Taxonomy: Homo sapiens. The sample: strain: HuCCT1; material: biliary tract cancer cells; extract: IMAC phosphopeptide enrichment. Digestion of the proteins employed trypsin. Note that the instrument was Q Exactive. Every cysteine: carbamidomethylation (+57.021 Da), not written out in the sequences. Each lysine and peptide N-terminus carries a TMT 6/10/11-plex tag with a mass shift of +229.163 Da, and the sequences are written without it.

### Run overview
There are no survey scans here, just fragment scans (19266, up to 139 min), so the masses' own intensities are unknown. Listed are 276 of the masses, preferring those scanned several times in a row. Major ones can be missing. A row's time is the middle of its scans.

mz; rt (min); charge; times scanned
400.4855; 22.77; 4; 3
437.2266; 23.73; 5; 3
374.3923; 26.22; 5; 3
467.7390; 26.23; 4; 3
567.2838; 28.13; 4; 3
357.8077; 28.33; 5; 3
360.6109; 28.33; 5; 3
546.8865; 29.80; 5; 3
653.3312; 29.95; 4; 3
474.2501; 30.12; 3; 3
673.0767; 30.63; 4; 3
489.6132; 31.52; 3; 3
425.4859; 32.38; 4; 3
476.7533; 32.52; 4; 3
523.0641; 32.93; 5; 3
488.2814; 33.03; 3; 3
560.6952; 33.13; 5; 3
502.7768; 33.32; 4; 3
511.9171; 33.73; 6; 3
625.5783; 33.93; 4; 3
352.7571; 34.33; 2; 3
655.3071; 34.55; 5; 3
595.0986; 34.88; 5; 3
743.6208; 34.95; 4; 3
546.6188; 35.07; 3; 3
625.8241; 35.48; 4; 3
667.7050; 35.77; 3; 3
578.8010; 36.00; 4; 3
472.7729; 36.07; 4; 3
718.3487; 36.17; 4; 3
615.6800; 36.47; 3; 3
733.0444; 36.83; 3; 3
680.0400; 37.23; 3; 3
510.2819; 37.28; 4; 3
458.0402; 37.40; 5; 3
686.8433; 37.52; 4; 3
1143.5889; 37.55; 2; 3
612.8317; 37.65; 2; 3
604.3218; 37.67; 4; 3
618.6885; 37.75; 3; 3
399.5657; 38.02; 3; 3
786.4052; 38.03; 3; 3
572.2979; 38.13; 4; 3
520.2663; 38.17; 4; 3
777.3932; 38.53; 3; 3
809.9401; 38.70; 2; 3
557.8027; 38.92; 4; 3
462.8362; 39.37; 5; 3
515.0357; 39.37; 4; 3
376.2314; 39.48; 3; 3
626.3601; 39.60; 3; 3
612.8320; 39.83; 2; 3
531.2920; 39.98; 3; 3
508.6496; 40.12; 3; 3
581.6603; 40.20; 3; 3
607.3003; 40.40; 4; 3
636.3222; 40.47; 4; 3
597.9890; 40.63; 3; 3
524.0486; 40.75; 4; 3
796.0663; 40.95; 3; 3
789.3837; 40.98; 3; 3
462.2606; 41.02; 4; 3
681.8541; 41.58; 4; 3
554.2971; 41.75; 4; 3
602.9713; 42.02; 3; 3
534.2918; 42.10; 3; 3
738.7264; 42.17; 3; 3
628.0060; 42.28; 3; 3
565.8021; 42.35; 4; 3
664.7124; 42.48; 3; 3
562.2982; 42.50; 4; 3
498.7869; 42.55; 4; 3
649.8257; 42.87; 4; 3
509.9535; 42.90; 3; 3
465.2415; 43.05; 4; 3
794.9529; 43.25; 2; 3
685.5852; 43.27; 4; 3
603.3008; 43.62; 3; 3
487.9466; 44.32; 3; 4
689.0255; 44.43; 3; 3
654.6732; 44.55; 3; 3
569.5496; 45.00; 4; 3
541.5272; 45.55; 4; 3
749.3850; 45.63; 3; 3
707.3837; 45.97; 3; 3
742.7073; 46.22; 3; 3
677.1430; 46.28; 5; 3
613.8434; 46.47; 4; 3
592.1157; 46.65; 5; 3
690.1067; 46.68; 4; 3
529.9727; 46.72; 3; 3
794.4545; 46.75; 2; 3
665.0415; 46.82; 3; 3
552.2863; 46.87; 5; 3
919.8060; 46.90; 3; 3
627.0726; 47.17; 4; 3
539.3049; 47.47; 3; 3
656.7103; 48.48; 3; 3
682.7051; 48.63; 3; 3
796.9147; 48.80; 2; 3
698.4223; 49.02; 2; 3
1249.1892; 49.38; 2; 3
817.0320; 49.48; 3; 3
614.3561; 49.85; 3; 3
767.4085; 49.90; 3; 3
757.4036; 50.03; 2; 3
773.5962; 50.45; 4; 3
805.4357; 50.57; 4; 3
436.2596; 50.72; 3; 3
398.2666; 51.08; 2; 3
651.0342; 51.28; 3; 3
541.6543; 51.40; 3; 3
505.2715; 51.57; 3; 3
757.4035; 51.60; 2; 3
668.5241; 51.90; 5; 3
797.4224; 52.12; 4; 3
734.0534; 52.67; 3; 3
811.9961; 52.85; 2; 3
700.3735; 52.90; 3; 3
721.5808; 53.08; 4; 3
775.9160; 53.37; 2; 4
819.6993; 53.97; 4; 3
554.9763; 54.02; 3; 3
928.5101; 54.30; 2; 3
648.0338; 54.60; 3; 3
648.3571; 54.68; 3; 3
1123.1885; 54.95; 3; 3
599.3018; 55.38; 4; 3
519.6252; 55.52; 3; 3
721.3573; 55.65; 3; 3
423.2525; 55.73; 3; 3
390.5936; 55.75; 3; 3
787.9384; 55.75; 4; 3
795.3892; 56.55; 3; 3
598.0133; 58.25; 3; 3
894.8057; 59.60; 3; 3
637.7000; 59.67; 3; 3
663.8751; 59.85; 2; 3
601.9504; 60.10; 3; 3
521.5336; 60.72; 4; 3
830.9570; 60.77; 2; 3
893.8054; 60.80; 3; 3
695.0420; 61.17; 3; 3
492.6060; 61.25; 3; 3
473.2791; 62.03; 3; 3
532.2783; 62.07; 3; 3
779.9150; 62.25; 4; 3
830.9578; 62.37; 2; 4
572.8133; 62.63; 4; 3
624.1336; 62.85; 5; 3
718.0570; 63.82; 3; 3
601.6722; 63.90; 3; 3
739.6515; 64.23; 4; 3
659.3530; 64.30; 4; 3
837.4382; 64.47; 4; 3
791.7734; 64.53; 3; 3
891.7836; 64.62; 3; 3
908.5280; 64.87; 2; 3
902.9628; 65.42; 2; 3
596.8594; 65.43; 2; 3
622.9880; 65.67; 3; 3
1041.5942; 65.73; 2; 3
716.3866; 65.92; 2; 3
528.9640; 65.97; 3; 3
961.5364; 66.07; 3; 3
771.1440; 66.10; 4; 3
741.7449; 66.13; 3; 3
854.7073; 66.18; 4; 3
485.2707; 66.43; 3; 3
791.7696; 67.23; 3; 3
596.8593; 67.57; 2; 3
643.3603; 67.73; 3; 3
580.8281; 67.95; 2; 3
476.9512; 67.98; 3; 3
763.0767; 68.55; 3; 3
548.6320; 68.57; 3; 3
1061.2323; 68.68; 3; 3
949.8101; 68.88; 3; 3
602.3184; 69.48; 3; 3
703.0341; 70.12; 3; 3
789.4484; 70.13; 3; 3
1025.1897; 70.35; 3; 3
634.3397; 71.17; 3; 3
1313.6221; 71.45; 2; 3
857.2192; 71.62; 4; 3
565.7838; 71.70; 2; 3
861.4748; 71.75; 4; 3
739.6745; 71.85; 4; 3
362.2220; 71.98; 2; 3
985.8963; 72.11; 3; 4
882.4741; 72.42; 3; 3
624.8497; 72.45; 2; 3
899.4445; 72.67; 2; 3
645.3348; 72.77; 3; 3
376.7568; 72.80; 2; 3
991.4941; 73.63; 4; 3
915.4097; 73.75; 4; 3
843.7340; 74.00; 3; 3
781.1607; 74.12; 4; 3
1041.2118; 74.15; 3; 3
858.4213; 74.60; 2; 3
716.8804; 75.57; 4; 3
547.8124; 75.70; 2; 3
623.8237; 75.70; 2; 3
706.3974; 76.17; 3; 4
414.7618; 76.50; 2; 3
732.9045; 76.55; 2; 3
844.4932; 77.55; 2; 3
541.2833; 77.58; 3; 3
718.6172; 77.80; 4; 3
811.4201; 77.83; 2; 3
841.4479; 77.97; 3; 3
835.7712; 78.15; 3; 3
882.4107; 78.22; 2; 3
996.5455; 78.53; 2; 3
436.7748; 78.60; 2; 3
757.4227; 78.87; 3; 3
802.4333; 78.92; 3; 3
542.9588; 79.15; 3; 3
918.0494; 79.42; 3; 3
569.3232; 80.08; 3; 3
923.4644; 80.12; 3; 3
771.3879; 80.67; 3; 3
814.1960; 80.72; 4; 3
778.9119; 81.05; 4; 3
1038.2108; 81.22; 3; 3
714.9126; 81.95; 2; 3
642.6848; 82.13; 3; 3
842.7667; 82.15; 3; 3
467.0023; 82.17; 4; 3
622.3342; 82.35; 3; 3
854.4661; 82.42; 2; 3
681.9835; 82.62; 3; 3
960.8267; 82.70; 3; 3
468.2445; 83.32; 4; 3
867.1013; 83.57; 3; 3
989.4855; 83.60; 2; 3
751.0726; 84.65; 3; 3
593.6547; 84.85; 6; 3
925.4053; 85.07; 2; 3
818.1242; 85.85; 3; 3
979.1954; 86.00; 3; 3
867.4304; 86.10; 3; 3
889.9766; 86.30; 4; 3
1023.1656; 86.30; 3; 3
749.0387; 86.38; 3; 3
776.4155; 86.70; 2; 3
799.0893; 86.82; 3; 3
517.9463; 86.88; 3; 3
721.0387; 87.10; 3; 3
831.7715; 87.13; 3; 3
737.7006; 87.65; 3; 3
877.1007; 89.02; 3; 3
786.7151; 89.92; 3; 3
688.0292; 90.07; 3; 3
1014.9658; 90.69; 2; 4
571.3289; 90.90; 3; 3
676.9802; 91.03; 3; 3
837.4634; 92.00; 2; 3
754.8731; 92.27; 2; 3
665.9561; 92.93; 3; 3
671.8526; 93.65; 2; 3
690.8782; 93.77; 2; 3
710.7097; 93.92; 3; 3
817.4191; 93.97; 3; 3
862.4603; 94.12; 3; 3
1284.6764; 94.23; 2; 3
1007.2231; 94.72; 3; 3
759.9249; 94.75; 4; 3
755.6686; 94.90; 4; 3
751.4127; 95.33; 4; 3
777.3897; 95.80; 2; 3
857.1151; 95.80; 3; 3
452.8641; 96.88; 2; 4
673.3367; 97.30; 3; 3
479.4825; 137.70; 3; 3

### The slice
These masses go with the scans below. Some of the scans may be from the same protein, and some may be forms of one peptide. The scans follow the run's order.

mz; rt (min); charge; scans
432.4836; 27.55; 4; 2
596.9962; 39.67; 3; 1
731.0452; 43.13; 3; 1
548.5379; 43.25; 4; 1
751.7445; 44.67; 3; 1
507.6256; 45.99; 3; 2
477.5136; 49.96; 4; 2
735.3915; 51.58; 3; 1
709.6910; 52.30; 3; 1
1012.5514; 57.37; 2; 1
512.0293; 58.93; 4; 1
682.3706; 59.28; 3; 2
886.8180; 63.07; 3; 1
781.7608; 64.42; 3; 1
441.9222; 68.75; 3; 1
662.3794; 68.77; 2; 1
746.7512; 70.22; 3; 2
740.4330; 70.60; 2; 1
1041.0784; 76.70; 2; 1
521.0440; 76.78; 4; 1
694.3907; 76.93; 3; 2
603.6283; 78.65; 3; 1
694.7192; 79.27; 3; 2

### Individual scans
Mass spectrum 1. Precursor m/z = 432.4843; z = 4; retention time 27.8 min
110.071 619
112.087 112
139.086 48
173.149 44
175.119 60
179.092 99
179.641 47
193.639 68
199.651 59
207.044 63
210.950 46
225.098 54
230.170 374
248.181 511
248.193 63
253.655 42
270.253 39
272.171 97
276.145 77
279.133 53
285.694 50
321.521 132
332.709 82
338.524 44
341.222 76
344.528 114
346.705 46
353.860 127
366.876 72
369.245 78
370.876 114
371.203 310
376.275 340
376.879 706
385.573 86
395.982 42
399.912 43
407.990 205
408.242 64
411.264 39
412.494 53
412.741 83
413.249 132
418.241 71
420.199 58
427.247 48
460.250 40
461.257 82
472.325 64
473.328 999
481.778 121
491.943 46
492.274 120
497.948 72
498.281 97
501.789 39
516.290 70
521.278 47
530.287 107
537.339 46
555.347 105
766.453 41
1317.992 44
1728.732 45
Ions assigned: 376.275 y1+ | 473.328 y2+ | 285.694 y3++ | 193.639 b1++ | 766.453 b5+ | 427.247 b6++ | 555.347 b3-NH3+ | 346.705 b4-NH3++ | 418.241 b6-H2O++ | 530.287 b8-H3PO4++ | 407.990 precursor-H3PO4++++ | 110.071 imm H | 112.087 imm R-NH3 | 230.170 cleaved tag | 408.242 precursor-H3PO4++++ 13C
Ranking:
1. RVSHGSHS(+79.97)PPK (0.70)
2. RVSHGS(+79.97)HSPPK (0.30)
Too few site-determining ions to place the modification firmly.

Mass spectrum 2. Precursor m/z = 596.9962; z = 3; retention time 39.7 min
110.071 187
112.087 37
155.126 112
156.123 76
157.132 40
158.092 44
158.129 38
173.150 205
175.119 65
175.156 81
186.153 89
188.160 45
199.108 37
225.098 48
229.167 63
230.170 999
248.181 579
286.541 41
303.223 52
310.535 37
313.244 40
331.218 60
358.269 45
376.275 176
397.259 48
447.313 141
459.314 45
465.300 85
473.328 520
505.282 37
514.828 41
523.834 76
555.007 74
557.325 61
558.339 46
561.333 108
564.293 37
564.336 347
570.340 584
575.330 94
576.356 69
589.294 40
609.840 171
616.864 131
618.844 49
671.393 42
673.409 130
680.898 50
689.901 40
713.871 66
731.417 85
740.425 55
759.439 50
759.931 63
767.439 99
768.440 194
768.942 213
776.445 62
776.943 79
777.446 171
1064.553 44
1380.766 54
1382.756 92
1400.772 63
Ions assigned: 376.275 y1+ | 473.328 y2+ | 331.218 b1+ | 505.282 b3+ | 575.330 b7++ | 671.393 y4-H3PO4+ | 514.828 y5-H3PO4++ | 680.898 y9-H3PO4++ | 609.840 b8-H3PO4++ | 303.223 a1+ | 564.336 precursor-H3PO4+++ | 230.170 cleaved tag
Ranking:
1. TSSTGKES(+79.97)PK (0.90)

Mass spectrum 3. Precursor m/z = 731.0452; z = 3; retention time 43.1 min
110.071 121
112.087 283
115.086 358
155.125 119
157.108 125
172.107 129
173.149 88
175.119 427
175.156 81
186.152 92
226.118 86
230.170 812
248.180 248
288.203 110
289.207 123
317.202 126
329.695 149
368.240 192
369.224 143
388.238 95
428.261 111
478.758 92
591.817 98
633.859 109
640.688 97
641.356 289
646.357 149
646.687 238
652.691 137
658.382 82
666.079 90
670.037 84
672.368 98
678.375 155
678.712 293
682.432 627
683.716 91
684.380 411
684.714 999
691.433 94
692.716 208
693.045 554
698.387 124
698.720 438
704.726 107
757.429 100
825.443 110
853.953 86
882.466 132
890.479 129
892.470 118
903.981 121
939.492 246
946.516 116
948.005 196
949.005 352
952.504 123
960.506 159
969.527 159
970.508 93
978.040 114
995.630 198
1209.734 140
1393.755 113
Ions assigned: 175.119 y1+ | 288.203 y2+ | 317.202 b1+ | 388.238 b2+ | 658.382 b5+ | 329.695 b5++ | 478.758 b9++ | 157.108 y1-H2O+ | 428.261 y4-H3PO4+ | 641.356 b5-NH3+ | 882.466 b8-NH3+ | 289.207 a1+ | 698.387 precursor-H3PO4+++ | 112.087 imm R-NH3 | 230.170 cleaved tag
Ranking:
1. SAGGRPGSGPQLGTGRGT(+79.97)LR (0.60)
2. SAGGRPGSGPQLGT(+79.97)GRGTLR (0.25)
Too few site-determining ions to place the modification firmly.

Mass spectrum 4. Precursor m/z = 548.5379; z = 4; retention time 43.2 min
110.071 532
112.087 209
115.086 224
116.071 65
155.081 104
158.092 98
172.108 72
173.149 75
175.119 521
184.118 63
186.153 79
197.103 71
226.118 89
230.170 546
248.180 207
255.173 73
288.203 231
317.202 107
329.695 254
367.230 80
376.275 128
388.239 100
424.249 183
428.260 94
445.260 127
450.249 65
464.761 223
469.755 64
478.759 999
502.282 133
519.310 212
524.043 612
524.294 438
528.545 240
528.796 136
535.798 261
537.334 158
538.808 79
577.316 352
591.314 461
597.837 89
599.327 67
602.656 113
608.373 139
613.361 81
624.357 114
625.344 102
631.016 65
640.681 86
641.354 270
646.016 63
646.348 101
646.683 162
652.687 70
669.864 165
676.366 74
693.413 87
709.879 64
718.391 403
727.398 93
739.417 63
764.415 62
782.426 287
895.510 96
Ions assigned: 175.119 y1+ | 288.203 y2+ | 317.202 b1+ | 388.239 b2+ | 445.260 b3+ | 502.282 b4+ | 329.695 b5++ | 450.249 b8++ | 478.759 b9++ | 591.314 b11++ | 676.366 b13++ | 158.092 y1-NH3+ | 428.260 y4-H3PO4+ | 597.837 y12-H3PO4++ | 669.864 y14-H3PO4++ | 641.354 b5-NH3+ | 469.755 b9-H2O++ | 524.043 precursor-H3PO4++++ | 155.081 internal PG | 226.118 internal PQ | 112.087 imm R-NH3 | 230.170 cleaved tag | 524.294 precursor-H3PO4++++ 13C
Ranking:
1. SAGGRPGSGPQLGTGRGT(+79.97)LR (0.80)
2. SAGGRPGSGPQLGT(+79.97)GRGTLR (0.15)
Too few site-determining ions to place the modification firmly.

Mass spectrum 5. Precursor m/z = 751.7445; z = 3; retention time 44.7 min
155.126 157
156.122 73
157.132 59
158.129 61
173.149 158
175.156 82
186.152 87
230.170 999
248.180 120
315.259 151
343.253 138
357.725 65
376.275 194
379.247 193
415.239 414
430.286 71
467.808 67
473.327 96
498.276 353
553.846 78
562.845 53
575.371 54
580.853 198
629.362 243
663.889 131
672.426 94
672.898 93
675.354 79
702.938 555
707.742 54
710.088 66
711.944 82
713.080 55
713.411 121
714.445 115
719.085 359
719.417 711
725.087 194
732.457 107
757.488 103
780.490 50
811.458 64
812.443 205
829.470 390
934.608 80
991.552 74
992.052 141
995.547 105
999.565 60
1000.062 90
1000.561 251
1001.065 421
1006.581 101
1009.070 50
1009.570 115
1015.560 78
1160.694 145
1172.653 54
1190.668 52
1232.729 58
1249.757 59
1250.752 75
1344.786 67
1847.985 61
Ions assigned: 376.275 y1+ | 934.608 y4+ | 467.808 y4++ | 1160.694 y6+ | 580.853 y6++ | 343.253 b1+ | 430.286 b2+ | 714.445 b4+ | 357.725 b4++ | 829.470 b5+ | 415.239 b5++ | 663.889 y8-H3PO4++ | 811.458 b5-H2O+ | 812.443 b5-NH3+ | 995.547 b7-H3PO4+ | 498.276 b7-H3PO4++ | 315.259 a1+ | 719.085 precursor-H3PO4+++ | 230.170 cleaved tag | 719.417 precursor-H3PO4+++ 13C
Ranking:
1. ISQRDPS(+79.97)PESNKK (0.99)

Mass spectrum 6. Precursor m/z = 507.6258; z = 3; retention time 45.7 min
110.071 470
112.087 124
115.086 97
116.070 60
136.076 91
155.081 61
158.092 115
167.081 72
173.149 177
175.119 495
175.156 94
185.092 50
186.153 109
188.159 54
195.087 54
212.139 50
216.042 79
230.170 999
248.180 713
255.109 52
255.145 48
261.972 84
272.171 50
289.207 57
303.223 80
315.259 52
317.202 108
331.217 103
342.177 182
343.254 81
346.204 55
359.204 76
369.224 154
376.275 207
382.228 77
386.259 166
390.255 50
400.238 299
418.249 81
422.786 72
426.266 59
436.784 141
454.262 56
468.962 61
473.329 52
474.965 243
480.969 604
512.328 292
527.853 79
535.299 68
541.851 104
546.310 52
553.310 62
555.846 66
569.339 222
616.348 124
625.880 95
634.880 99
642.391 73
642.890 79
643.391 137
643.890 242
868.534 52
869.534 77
Ions assigned: 175.119 y1+ | 359.204 y3+ | 569.339 y5+ | 512.328 y7++ | 331.217 b1+ | 158.092 y1-NH3+ | 342.177 y3-NH3+ | 400.238 b2-H3PO4+ | 303.223 a1+ | 474.965 precursor-H3PO4+++ | 112.087 imm R-NH3 | 230.170 cleaved tag
Ranking:
1. TS(+79.97)PKPLPSR (0.90)
2. T(+79.97)SPKPLPSR (0.05)
Too few site-determining ions to place the modification firmly.

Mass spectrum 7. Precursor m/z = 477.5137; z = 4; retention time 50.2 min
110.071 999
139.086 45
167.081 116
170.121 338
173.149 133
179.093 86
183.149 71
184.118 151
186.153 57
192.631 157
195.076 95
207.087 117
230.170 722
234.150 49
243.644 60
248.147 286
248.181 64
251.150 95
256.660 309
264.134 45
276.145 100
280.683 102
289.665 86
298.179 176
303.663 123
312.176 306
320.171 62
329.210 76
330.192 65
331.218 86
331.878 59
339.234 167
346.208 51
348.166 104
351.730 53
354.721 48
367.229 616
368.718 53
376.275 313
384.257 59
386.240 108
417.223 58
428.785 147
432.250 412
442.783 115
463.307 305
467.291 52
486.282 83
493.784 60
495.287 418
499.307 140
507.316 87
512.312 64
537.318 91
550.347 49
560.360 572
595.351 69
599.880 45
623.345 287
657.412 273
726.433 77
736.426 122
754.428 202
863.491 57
Ions assigned: 376.275 y1+ | 463.307 y2+ | 560.360 y3+ | 280.683 y3++ | 657.412 y4+ | 329.210 y4++ | 367.229 b1+ | 184.118 b1++ | 495.287 b2+ | 248.147 b2++ | 623.345 b3+ | 312.176 b3++ | 736.426 b4+ | 368.718 b4++ | 726.433 y5-H3PO4+ | 863.491 y6-H3PO4+ | 432.250 y6-H3PO4++ | 537.318 y8-H3PO4++ | 303.663 b3-NH3++ | 339.234 a1+ | 467.291 a2+ | 595.351 a3+ | 251.150 internal LH | 110.071 imm H | 230.170 cleaved tag
Ranking:
1. HQQIPLHS(+79.97)PPSK (0.99)

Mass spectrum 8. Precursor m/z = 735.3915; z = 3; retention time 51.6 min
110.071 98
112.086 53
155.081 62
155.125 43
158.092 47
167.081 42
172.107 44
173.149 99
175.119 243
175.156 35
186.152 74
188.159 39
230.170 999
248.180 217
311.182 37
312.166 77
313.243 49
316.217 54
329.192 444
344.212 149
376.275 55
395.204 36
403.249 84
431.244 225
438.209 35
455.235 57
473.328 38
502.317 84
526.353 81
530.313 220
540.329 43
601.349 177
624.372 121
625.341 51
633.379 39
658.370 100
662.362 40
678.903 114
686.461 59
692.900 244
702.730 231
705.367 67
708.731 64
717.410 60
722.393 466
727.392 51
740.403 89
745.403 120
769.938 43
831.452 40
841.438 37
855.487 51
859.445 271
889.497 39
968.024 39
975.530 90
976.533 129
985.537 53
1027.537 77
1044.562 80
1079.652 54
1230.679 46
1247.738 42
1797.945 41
Ions assigned: 175.119 y1+ | 329.192 y3+ | 344.212 b1+ | 431.244 b2+ | 530.313 b3+ | 601.349 b4+ | 658.370 b5+ | 745.403 b6+ | 859.445 b7+ | 1027.537 b9+ | 692.900 b10++ | 769.938 b12++ | 158.092 y1-NH3+ | 311.182 y3-H2O+ | 312.166 y3-NH3+ | 455.235 y5-H3PO4+ | 625.341 y7-H3PO4+ | 722.393 y8-H3PO4+ | 1079.652 y9-H3PO4+ | 540.329 y9-H3PO4++ | 1247.738 y11-H3PO4+ | 624.372 y11-H3PO4++ | 727.392 b6-H2O+ | 841.438 b7-H2O+ | 889.497 b15-H3PO4++ | 316.217 a1+ | 403.249 a2+ | 502.317 a3+ | 717.410 a6+ | 831.452 a7+ | 702.730 precursor-H3PO4+++ | 155.081 internal PG | 526.353 internal PAK | 112.086 imm R-NH3 | 230.170 cleaved tag
Ranking:
1. NSVAGSNPAKPGLGS(+79.97)PGR (0.99)

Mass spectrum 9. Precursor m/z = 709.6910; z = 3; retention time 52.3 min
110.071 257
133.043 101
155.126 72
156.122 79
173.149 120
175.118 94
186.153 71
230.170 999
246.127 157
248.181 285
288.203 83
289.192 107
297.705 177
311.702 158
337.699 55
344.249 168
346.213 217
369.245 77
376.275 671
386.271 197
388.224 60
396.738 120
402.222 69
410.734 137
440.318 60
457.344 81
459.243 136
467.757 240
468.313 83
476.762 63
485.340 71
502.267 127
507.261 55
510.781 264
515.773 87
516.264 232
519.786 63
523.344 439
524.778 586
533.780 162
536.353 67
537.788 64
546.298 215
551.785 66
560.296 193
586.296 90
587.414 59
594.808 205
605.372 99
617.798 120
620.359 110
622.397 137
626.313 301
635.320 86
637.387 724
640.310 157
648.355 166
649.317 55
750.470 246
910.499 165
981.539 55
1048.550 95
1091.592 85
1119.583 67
Ions assigned: 376.275 y1+ | 523.344 y2+ | 637.387 y3+ | 750.470 y4+ | 910.499 y5+ | 981.539 y6+ | 386.271 b1+ | 485.340 b2+ | 622.397 b3+ | 311.702 b3++ | 620.359 y3-NH3+ | 468.313 b2-NH3+ | 605.372 b3-NH3+ | 346.213 b4-H3PO4++ | 410.734 b5-H3PO4++ | 467.757 b6-H3PO4++ | 1048.550 b7-H3PO4+ | 524.778 b7-H3PO4++ | 1119.583 b8-H3PO4+ | 560.296 b8-H3PO4++ | 640.310 b9-H3PO4++ | 457.344 a2+ | 110.071 imm H | 133.043 imm C(cam) | 230.170 cleaved tag
Ranking:
1. RVHS(+79.97)ENNACINFK (0.99)

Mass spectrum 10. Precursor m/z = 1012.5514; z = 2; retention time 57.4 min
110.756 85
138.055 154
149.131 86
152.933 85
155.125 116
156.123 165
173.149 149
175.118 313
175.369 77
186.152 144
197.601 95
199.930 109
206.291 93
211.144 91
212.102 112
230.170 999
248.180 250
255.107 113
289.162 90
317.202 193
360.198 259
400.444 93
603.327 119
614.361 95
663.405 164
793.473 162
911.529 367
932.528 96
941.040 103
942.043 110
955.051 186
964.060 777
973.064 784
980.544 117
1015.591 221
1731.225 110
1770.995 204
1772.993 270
Ions assigned: 175.118 y1+ | 289.162 y2+ | 360.198 y3+ | 911.529 y8+ | 317.202 b1+ | 980.544 y9-H3PO4+ | 1015.591 b6-H3PO4+ | 230.170 cleaved tag
Ranking:
1. SASNKS(+79.97)PLVLEANR (0.90)

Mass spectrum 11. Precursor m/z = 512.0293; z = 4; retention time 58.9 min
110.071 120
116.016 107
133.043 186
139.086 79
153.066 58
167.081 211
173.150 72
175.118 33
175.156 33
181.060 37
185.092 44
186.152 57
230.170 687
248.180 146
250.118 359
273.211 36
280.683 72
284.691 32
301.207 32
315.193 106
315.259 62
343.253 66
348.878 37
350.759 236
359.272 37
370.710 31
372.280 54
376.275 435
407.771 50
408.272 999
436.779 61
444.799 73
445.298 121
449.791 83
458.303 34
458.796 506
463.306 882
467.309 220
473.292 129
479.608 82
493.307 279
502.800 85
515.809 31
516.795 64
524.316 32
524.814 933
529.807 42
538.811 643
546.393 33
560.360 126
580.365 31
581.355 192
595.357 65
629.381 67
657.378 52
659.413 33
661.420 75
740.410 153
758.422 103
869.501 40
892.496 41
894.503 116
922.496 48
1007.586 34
Ions assigned: 376.275 y1+ | 463.306 y2+ | 560.360 y3+ | 280.683 y3++ | 343.253 b1+ | 350.759 b2++ | 408.272 b3++ | 458.796 b4++ | 538.811 b5++ | 595.357 b6++ | 445.298 y2-H2O+ | 629.381 y4-H3PO4+ | 315.193 y4-H3PO4++ | 758.422 y5-H3PO4+ | 449.791 b4-H2O++ | 529.807 b5-H2O++ | 315.259 a1+ | 167.081 internal PS-H2O | 185.092 internal PS | 473.292 internal KD | 133.043 imm C(cam) | 230.170 cleaved tag
Ranking:
1. IKDTCIQ(+0.98)S(+79.97)PSK (0.55)
2. IKDTCIQS(+79.97)PSK at M+1 (0.30)
The extra dalton could be deamidation or an isotope peak.

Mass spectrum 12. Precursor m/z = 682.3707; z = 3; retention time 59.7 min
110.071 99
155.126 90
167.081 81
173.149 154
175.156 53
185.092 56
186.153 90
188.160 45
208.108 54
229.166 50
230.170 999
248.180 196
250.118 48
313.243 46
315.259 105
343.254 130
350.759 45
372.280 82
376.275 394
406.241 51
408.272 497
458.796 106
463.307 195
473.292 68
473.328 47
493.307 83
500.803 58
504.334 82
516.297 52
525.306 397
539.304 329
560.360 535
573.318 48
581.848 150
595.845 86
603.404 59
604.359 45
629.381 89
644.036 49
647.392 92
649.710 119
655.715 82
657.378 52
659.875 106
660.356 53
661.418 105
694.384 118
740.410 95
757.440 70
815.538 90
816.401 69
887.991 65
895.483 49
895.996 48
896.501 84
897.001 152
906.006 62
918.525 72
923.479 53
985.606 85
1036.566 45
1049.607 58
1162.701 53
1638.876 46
Ions assigned: 376.275 y1+ | 463.307 y2+ | 560.360 y3+ | 343.254 b1+ | 350.759 b2++ | 815.538 b3+ | 408.272 b3++ | 458.796 b4++ | 629.381 y4-H3PO4+ | 757.440 y5-H3PO4+ | 315.259 a1+ | 230.170 cleaved tag
Ranking:
1. IKDTCIQS(+79.97)PSK at M+1 (0.65)
2. IKDTCIQ(+0.98)S(+79.97)PSK (0.30)
The extra dalton could be deamidation or an isotope peak.

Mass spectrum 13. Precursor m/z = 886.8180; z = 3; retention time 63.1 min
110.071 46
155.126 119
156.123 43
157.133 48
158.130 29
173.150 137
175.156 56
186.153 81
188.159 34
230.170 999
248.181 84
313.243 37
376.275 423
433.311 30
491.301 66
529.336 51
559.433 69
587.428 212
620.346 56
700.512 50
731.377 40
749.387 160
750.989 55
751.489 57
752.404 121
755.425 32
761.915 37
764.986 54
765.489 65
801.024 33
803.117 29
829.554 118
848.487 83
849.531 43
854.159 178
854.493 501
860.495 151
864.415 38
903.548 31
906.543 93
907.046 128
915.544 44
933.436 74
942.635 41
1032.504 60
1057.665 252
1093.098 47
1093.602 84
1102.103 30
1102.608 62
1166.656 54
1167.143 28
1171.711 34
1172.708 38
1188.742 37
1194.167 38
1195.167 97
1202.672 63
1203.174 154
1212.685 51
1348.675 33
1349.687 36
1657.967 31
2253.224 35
Ions assigned: 376.275 y1+ | 491.301 y2+ | 620.346 y3+ | 749.387 y4+ | 864.415 y5+ | 587.428 b1+ | 700.512 b2+ | 829.554 b3+ | 942.635 b4+ | 1057.665 b5+ | 529.336 b5++ | 1171.711 b6+ | 764.986 b7++ | 731.377 y4-H2O+ | 933.436 y6-H3PO4+ | 1032.504 y7-H3PO4+ | 752.404 y9-H3PO4++ | 906.543 b10-H3PO4++ | 1093.098 b13-H3PO4++ | 559.433 a1+ | 854.159 precursor-H3PO4+++ | 230.170 cleaved tag | 765.489 b7++ 13C | 854.493 precursor-H3PO4+++ 13C | 907.046 b10-H3PO4++ 13C | 1093.602 b13-H3PO4++ 13C | 1172.708 b6+ 13C
Ranking:
1. KIEIDNKVS(+79.97)DEEDK (0.99)

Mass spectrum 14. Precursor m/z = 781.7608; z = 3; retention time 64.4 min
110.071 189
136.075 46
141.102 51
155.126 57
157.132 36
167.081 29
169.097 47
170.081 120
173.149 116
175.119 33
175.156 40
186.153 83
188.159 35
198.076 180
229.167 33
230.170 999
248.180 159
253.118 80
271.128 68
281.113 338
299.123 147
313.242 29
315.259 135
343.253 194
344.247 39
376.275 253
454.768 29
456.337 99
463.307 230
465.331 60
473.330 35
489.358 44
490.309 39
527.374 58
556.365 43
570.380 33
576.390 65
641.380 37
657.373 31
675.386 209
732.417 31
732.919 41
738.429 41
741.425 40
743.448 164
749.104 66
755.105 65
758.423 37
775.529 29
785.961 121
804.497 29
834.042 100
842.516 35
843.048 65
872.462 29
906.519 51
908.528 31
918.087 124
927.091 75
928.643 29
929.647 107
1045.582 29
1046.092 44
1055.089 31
Ions assigned: 376.275 y1+ | 463.307 y2+ | 675.386 y4+ | 343.253 b1+ | 456.337 b2+ | 527.374 b3+ | 743.448 b5+ | 842.516 b6+ | 657.373 y4-H2O+ | 758.423 y5-H3PO4+ | 872.462 y6-H3PO4+ | 785.961 b11-H3PO4++ | 315.259 a1+ | 749.104 precursor-H3PO4+++ | 230.170 cleaved tag
Ranking:
1. ILATDVSSKNT(+79.97)PDSK (0.95)

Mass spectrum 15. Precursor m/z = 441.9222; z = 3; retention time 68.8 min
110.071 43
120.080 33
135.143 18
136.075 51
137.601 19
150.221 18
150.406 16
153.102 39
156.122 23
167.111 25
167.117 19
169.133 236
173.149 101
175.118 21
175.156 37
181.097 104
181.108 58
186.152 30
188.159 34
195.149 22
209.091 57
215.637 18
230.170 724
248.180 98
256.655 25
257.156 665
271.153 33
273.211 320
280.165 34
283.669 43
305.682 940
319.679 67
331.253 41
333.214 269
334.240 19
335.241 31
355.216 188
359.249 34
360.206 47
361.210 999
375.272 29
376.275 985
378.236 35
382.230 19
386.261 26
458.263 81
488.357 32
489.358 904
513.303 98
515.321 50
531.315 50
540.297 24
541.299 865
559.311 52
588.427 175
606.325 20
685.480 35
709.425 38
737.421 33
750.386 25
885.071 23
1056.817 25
Ions assigned: 376.275 y1+ | 489.358 y2+ | 588.427 y3+ | 685.480 y4+ | 361.210 b1+ | 458.263 b2+ | 359.249 y1-NH3+ | 541.299 b3-H3PO4+ | 737.421 b5-H3PO4+ | 333.214 a1+ | 230.170 cleaved tag
Ranking:
1. MPT(+79.97)PVIK (0.99)

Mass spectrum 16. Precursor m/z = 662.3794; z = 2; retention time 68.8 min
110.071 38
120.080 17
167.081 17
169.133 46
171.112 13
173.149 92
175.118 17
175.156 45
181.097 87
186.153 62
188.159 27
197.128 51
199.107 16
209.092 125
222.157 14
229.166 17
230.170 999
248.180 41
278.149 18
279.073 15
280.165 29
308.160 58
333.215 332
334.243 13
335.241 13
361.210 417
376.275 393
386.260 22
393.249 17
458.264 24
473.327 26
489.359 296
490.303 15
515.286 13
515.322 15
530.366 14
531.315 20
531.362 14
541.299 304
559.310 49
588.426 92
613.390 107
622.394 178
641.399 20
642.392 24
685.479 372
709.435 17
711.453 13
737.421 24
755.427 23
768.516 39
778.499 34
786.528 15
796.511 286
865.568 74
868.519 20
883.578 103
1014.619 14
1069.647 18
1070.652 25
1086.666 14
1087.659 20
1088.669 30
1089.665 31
The same neutral mass as scan 15, at another charge and at about the same time. Recurring here: that scan's b1+, b2+, y1+, y2+, y3+ and y4+.
Ions assigned: 376.275 y1+ | 489.359 y2+ | 588.426 y3+ | 685.479 y4+ | 361.210 b1+ | 458.264 b2+ | 768.516 y5-H3PO4+ | 865.568 y6-H3PO4+ | 541.299 b3-H3PO4+ | 737.421 b5-H3PO4+ | 333.215 a1+ | 613.390 precursor-H3PO4++ | 169.133 internal PV-CO | 197.128 internal PV | 279.073 internal PT(+79.97) | 230.170 cleaved tag
Ranking:
1. MPT(+79.97)PVIK (0.99)

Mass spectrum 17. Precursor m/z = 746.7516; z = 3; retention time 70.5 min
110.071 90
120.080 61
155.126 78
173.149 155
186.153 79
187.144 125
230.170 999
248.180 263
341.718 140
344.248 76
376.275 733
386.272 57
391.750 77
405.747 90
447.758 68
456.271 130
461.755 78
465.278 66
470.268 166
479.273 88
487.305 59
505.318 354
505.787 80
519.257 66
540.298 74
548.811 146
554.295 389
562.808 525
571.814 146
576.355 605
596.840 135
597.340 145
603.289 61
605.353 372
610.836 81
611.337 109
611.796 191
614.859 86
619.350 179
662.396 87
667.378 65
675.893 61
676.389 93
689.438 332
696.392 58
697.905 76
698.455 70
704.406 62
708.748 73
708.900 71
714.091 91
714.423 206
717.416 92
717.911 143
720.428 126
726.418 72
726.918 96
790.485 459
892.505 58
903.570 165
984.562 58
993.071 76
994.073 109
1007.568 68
Ions assigned: 376.275 y1+ | 386.272 b1+ | 519.257 b6++ | 611.796 b8++ | 487.305 y2-NH3+ | 720.428 y11-H2O++ | 341.718 b4-H3PO4++ | 405.747 b5-H3PO4++ | 470.268 b6-H3PO4++ | 505.787 b7-H3PO4++ | 562.808 b8-H3PO4++ | 603.289 b8-NH3++ | 619.350 b9-H3PO4++ | 675.893 b10-H3PO4++ | 726.418 b11-H3PO4++ | 230.170 cleaved tag | 676.389 b10-H3PO4++ 13C | 726.918 b11-H3PO4++ 13C
Ranking:
1. RRAS(+79.97)QEANLLTLAQK at M+1 (0.85)

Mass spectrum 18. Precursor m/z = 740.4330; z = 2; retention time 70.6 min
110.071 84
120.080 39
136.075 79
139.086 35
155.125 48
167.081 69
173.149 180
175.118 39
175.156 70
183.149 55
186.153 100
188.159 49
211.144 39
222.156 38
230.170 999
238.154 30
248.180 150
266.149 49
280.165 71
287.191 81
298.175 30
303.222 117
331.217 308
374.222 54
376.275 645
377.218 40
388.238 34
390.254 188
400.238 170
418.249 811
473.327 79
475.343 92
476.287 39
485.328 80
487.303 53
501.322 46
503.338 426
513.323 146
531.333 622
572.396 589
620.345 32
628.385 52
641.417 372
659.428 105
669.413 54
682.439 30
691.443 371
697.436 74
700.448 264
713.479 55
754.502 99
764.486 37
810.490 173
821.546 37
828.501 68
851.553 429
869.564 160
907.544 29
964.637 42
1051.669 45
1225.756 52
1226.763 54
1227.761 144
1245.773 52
Ions assigned: 376.275 y1+ | 475.343 y2+ | 572.396 y3+ | 331.217 b1+ | 418.249 b2+ | 531.333 b3+ | 628.385 b4+ | 641.417 y4-H3PO4+ | 754.502 y5-H3PO4+ | 851.553 y6-H3PO4+ | 964.637 y7-H3PO4+ | 1051.669 y8-H3PO4+ | 400.238 b2-H2O+ | 513.323 b3-H2O+ | 810.490 b6-H3PO4+ | 907.544 b7-H3PO4+ | 303.222 a1+ | 390.254 a2+ | 503.338 a3+ | 691.443 precursor-H3PO4++ | 183.149 internal LP-CO | 211.144 internal LP | 280.165 internal SLP-H2O | 298.175 internal SLP | 230.170 cleaved tag
Ranking:
1. TSLPLS(+79.97)PVK (0.99)

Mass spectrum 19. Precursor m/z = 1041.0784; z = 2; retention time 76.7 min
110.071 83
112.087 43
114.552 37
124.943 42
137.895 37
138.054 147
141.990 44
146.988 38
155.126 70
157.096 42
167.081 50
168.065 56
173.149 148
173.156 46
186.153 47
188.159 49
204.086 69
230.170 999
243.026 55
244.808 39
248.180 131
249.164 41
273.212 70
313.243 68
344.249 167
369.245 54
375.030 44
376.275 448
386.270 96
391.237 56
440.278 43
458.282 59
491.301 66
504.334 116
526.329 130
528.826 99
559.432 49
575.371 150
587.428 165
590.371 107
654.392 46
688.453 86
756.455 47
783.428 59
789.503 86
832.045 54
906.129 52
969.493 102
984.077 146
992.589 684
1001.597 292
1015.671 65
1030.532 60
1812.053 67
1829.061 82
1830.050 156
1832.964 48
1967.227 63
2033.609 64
Ions assigned: 376.275 y1+ | 504.334 y2+ | 575.371 y3+ | 688.453 y4+ | 789.503 y5+ | 1015.671 y7+ | 386.270 b1+ | 440.278 b2-NH3+ | 526.329 b3-H3PO4+ | 654.392 b4-H3PO4+ | 783.428 b5-H3PO4+ | 112.087 imm R-NH3 | 230.170 cleaved tag
Ranking:
1. RAS(+79.97)QEANLLTLAQK (0.99)

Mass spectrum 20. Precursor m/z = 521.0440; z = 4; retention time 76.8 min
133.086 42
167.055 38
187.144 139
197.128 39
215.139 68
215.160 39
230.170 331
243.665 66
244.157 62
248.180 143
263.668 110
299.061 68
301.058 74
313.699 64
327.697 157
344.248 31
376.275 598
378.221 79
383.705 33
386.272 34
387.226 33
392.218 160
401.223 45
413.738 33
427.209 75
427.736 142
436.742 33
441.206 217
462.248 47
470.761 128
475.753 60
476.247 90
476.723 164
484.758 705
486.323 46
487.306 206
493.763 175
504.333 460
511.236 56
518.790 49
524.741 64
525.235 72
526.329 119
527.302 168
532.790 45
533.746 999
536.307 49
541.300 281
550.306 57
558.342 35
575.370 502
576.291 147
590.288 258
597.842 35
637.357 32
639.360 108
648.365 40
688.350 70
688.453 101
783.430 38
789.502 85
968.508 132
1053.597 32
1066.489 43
The same neutral mass as scan 19, in a different charge state and at about the same time. Shared peaks include that scan's b1+, y1+, y2+, y3+, y4+ and y5+.
Ions assigned: 376.275 y1+ | 504.333 y2+ | 575.370 y3+ | 688.453 y4+ | 789.502 y5+ | 386.272 b1+ | 441.206 b5++ | 476.723 b6++ | 1066.489 b7+ | 533.746 b7++ | 590.288 b8++ | 486.323 y2-H2O+ | 487.306 y2-NH3+ | 244.157 y2-NH3++ | 558.342 y3-NH3+ | 526.329 b3-H3PO4+ | 263.668 b3-H3PO4++ | 327.697 b4-H3PO4++ | 783.430 b5-H3PO4+ | 392.218 b5-H3PO4++ | 427.736 b6-H3PO4++ | 968.508 b7-H3PO4+ | 484.758 b7-H3PO4++ | 524.741 b7-H2O++ | 525.235 b7-NH3++ | 541.300 b8-H3PO4++ | 597.842 b9-H3PO4++ | 648.365 b10-H3PO4++ | 688.350 b10-H2O++ | 187.144 internal LT-CO | 197.128 internal LT-H2O | 215.139 internal LT | 230.170 cleaved tag
Ranking:
1. RAS(+79.97)QEANLLTLAQK (0.99)

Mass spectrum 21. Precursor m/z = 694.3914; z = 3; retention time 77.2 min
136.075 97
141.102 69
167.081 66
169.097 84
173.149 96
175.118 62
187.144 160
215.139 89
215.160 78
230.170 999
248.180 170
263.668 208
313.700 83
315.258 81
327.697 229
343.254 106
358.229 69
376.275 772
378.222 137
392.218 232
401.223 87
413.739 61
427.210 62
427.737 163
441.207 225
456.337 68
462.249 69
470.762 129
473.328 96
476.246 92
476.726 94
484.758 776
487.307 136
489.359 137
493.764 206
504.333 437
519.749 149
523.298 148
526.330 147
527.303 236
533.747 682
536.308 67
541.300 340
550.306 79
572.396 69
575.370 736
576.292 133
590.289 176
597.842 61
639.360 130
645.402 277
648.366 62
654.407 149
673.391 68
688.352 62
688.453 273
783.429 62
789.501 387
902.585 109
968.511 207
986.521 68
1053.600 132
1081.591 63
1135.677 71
The same neutral mass as scan 20, in a different charge state and at about the same time. Shared peaks include scan 20's b6++, b7++, b8++, y1+, y2+, y3+, y4+ and y5+.
Ions assigned: 376.275 y1+ | 504.333 y2+ | 575.370 y3+ | 688.453 y4+ | 789.501 y5+ | 902.585 y6+ | 441.207 b5++ | 476.726 b6++ | 533.747 b7++ | 590.289 b8++ | 487.307 y2-NH3+ | 526.330 b3-H3PO4+ | 263.668 b3-H3PO4++ | 327.697 b4-H3PO4++ | 783.429 b5-H3PO4+ | 392.218 b5-H3PO4++ | 427.737 b6-H3PO4++ | 968.511 b7-H3PO4+ | 484.758 b7-H3PO4++ | 1081.591 b8-H3PO4+ | 541.300 b8-H3PO4++ | 597.842 b9-H3PO4++ | 648.366 b10-H3PO4++ | 688.352 b10-H2O++ | 187.144 internal LT-CO | 215.139 internal LT | 230.170 cleaved tag
Ranking:
1. RAS(+79.97)QEANLLTLAQK (0.99)

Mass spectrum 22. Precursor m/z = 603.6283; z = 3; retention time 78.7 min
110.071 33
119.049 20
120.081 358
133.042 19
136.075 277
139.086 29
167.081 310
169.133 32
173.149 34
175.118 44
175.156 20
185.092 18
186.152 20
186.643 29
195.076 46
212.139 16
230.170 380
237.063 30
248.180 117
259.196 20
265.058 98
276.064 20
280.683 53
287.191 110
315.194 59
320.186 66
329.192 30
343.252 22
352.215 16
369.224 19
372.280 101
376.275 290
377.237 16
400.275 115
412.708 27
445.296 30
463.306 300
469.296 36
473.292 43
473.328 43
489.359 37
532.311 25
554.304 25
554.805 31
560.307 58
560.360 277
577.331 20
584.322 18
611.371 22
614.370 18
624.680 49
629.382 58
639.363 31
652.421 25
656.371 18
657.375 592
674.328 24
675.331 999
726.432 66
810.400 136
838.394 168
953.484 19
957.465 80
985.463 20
Ions assigned: 376.275 y1+ | 463.306 y2+ | 560.360 y3+ | 280.683 y3++ | 412.708 y5++ | 287.191 b1+ | 400.275 b2+ | 560.307 b3+ | 675.331 b4+ | 838.394 b5+ | 985.463 b6+ | 445.296 y2-H2O+ | 629.382 y4-H3PO4+ | 315.194 y4-H3PO4++ | 726.432 y5-H3PO4+ | 259.196 a1+ | 372.280 a2+ | 532.311 a3+ | 810.400 a5+ | 957.465 a6+ | 167.081 internal PS-H2O | 185.092 internal PS | 237.063 internal PS(+79.97)-CO | 265.058 internal PS(+79.97) | 276.064 internal CD | 120.081 imm F | 133.042 imm C(cam) | 136.075 imm Y | 230.170 cleaved tag
Ranking:
1. GICDYFPS(+79.97)PSK (0.99)

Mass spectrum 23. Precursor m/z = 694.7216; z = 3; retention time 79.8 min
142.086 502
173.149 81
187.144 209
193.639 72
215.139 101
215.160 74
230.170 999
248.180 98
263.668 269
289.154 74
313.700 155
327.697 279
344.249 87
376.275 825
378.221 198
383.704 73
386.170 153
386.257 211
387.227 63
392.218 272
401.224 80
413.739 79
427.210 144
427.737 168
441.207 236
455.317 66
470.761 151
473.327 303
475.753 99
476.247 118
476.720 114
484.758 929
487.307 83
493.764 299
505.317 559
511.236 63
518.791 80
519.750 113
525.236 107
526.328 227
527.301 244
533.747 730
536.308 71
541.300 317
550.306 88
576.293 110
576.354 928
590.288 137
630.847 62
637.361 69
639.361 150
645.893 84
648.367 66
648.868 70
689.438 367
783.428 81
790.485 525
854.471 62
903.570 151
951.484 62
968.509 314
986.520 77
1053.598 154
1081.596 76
Ions assigned: 376.275 y1+ | 193.639 b1++ | 441.207 b5++ | 476.720 b6++ | 533.747 b7++ | 590.288 b8++ | 487.307 y2-NH3+ | 526.328 b3-H3PO4+ | 263.668 b3-H3PO4++ | 327.697 b4-H3PO4++ | 783.428 b5-H3PO4+ | 392.218 b5-H3PO4++ | 854.471 b6-H3PO4+ | 427.737 b6-H3PO4++ | 968.509 b7-H3PO4+ | 484.758 b7-H3PO4++ | 525.236 b7-NH3++ | 1081.596 b8-H3PO4+ | 541.300 b8-H3PO4++ | 648.367 b10-H3PO4++ | 187.144 internal LT-CO | 215.139 internal LT | 230.170 cleaved tag | 648.868 b10-H3PO4++ 13C
Ranking:
1. RAS(+79.97)QEANLLTLAQK at M+1 (0.85)

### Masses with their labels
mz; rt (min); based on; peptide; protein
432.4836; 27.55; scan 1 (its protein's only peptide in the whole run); RVSHGSHS(+79.97)PPK (site uncertain); MCPH1 (rests on one peptide)
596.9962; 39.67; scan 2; TSSTGKES(+79.97)PK; CDK14
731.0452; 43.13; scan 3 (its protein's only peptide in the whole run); SAGGRPGSGPQLGTGRGT(+79.97)LR (site uncertain); GIPC1 (rests on one peptide)
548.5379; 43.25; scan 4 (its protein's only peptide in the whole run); SAGGRPGSGPQLGTGRGT(+79.97)LR (site uncertain); GIPC1 (rests on one peptide)
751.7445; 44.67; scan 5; ISQRDPS(+79.97)PESNKK; PHC3
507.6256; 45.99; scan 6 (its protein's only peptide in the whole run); TS(+79.97)PKPLPSR (site uncertain); AKNA (rests on one peptide)
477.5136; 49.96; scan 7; HQQIPLHS(+79.97)PPSK; PHC3
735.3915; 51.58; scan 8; NSVAGSNPAKPGLGS(+79.97)PGR; ANKLE2
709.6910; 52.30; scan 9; RVHS(+79.97)ENNACINFK; CDK14
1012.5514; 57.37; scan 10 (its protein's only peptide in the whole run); SASNKS(+79.97)PLVLEANR; BAP1 (rests on one peptide)
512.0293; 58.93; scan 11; IKDTCIQ(+0.98)S(+79.97)PSK (uncertain); CENPC
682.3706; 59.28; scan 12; IKDTCIQS(+79.97)PSK at M+1 (uncertain); CENPC
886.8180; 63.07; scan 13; KIEIDNKVS(+79.97)DEEDK; CENPC
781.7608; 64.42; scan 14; ILATDVSSKNT(+79.97)PDSK; CENPC
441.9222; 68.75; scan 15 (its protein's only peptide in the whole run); MPT(+79.97)PVIK; FH (rests on one peptide)
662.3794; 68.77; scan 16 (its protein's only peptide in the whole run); MPT(+79.97)PVIK; FH (rests on one peptide)
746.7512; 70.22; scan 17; RRAS(+79.97)QEANLLTLAQK at M+1; MIDEAS
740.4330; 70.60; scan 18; TSLPLS(+79.97)PVK; ANKLE2
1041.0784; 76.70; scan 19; RAS(+79.97)QEANLLTLAQK; MIDEAS
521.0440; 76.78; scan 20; RAS(+79.97)QEANLLTLAQK; MIDEAS
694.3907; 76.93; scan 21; RAS(+79.97)QEANLLTLAQK; MIDEAS
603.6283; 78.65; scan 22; GICDYFPS(+79.97)PSK; ANKLE2
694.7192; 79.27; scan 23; RAS(+79.97)QEANLLTLAQK at M+1; MIDEAS

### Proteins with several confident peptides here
- Scans 2 and 9: 2 peptides of Cyclin-dependent kinase 14 (CDK14, O94921). These scans cover residues 92-114 of its 469 residues.
- Scans 5 and 7: 2 peptides of Polyhomeotic-like protein 3 (PHC3, Q8NDX5). These scans cover residues 257-269 and 308-319 of its 983 residues.
- Scans 8, 18 and 22: 3 peptides of Ankyrin repeat and LEM domain-containing protein 2 (ANKLE2, Q86XL3). These scans cover residues 252-271 and 900-917 of its 938 residues.
- Scans 11, 12, 13 and 14: 3 peptides of Centromere protein C (CENPC, Q03188). These scans cover residues 66-76, 120-134 and 217-230 of its 943 residues.
- Scans 17, 19, 20, 21 and 23: 2 peptides of Mitotic deacetylase-associated SANT domain protein (MIDEAS, Q6PJG2). These scans cover residues 458-472 of its 1045 residues.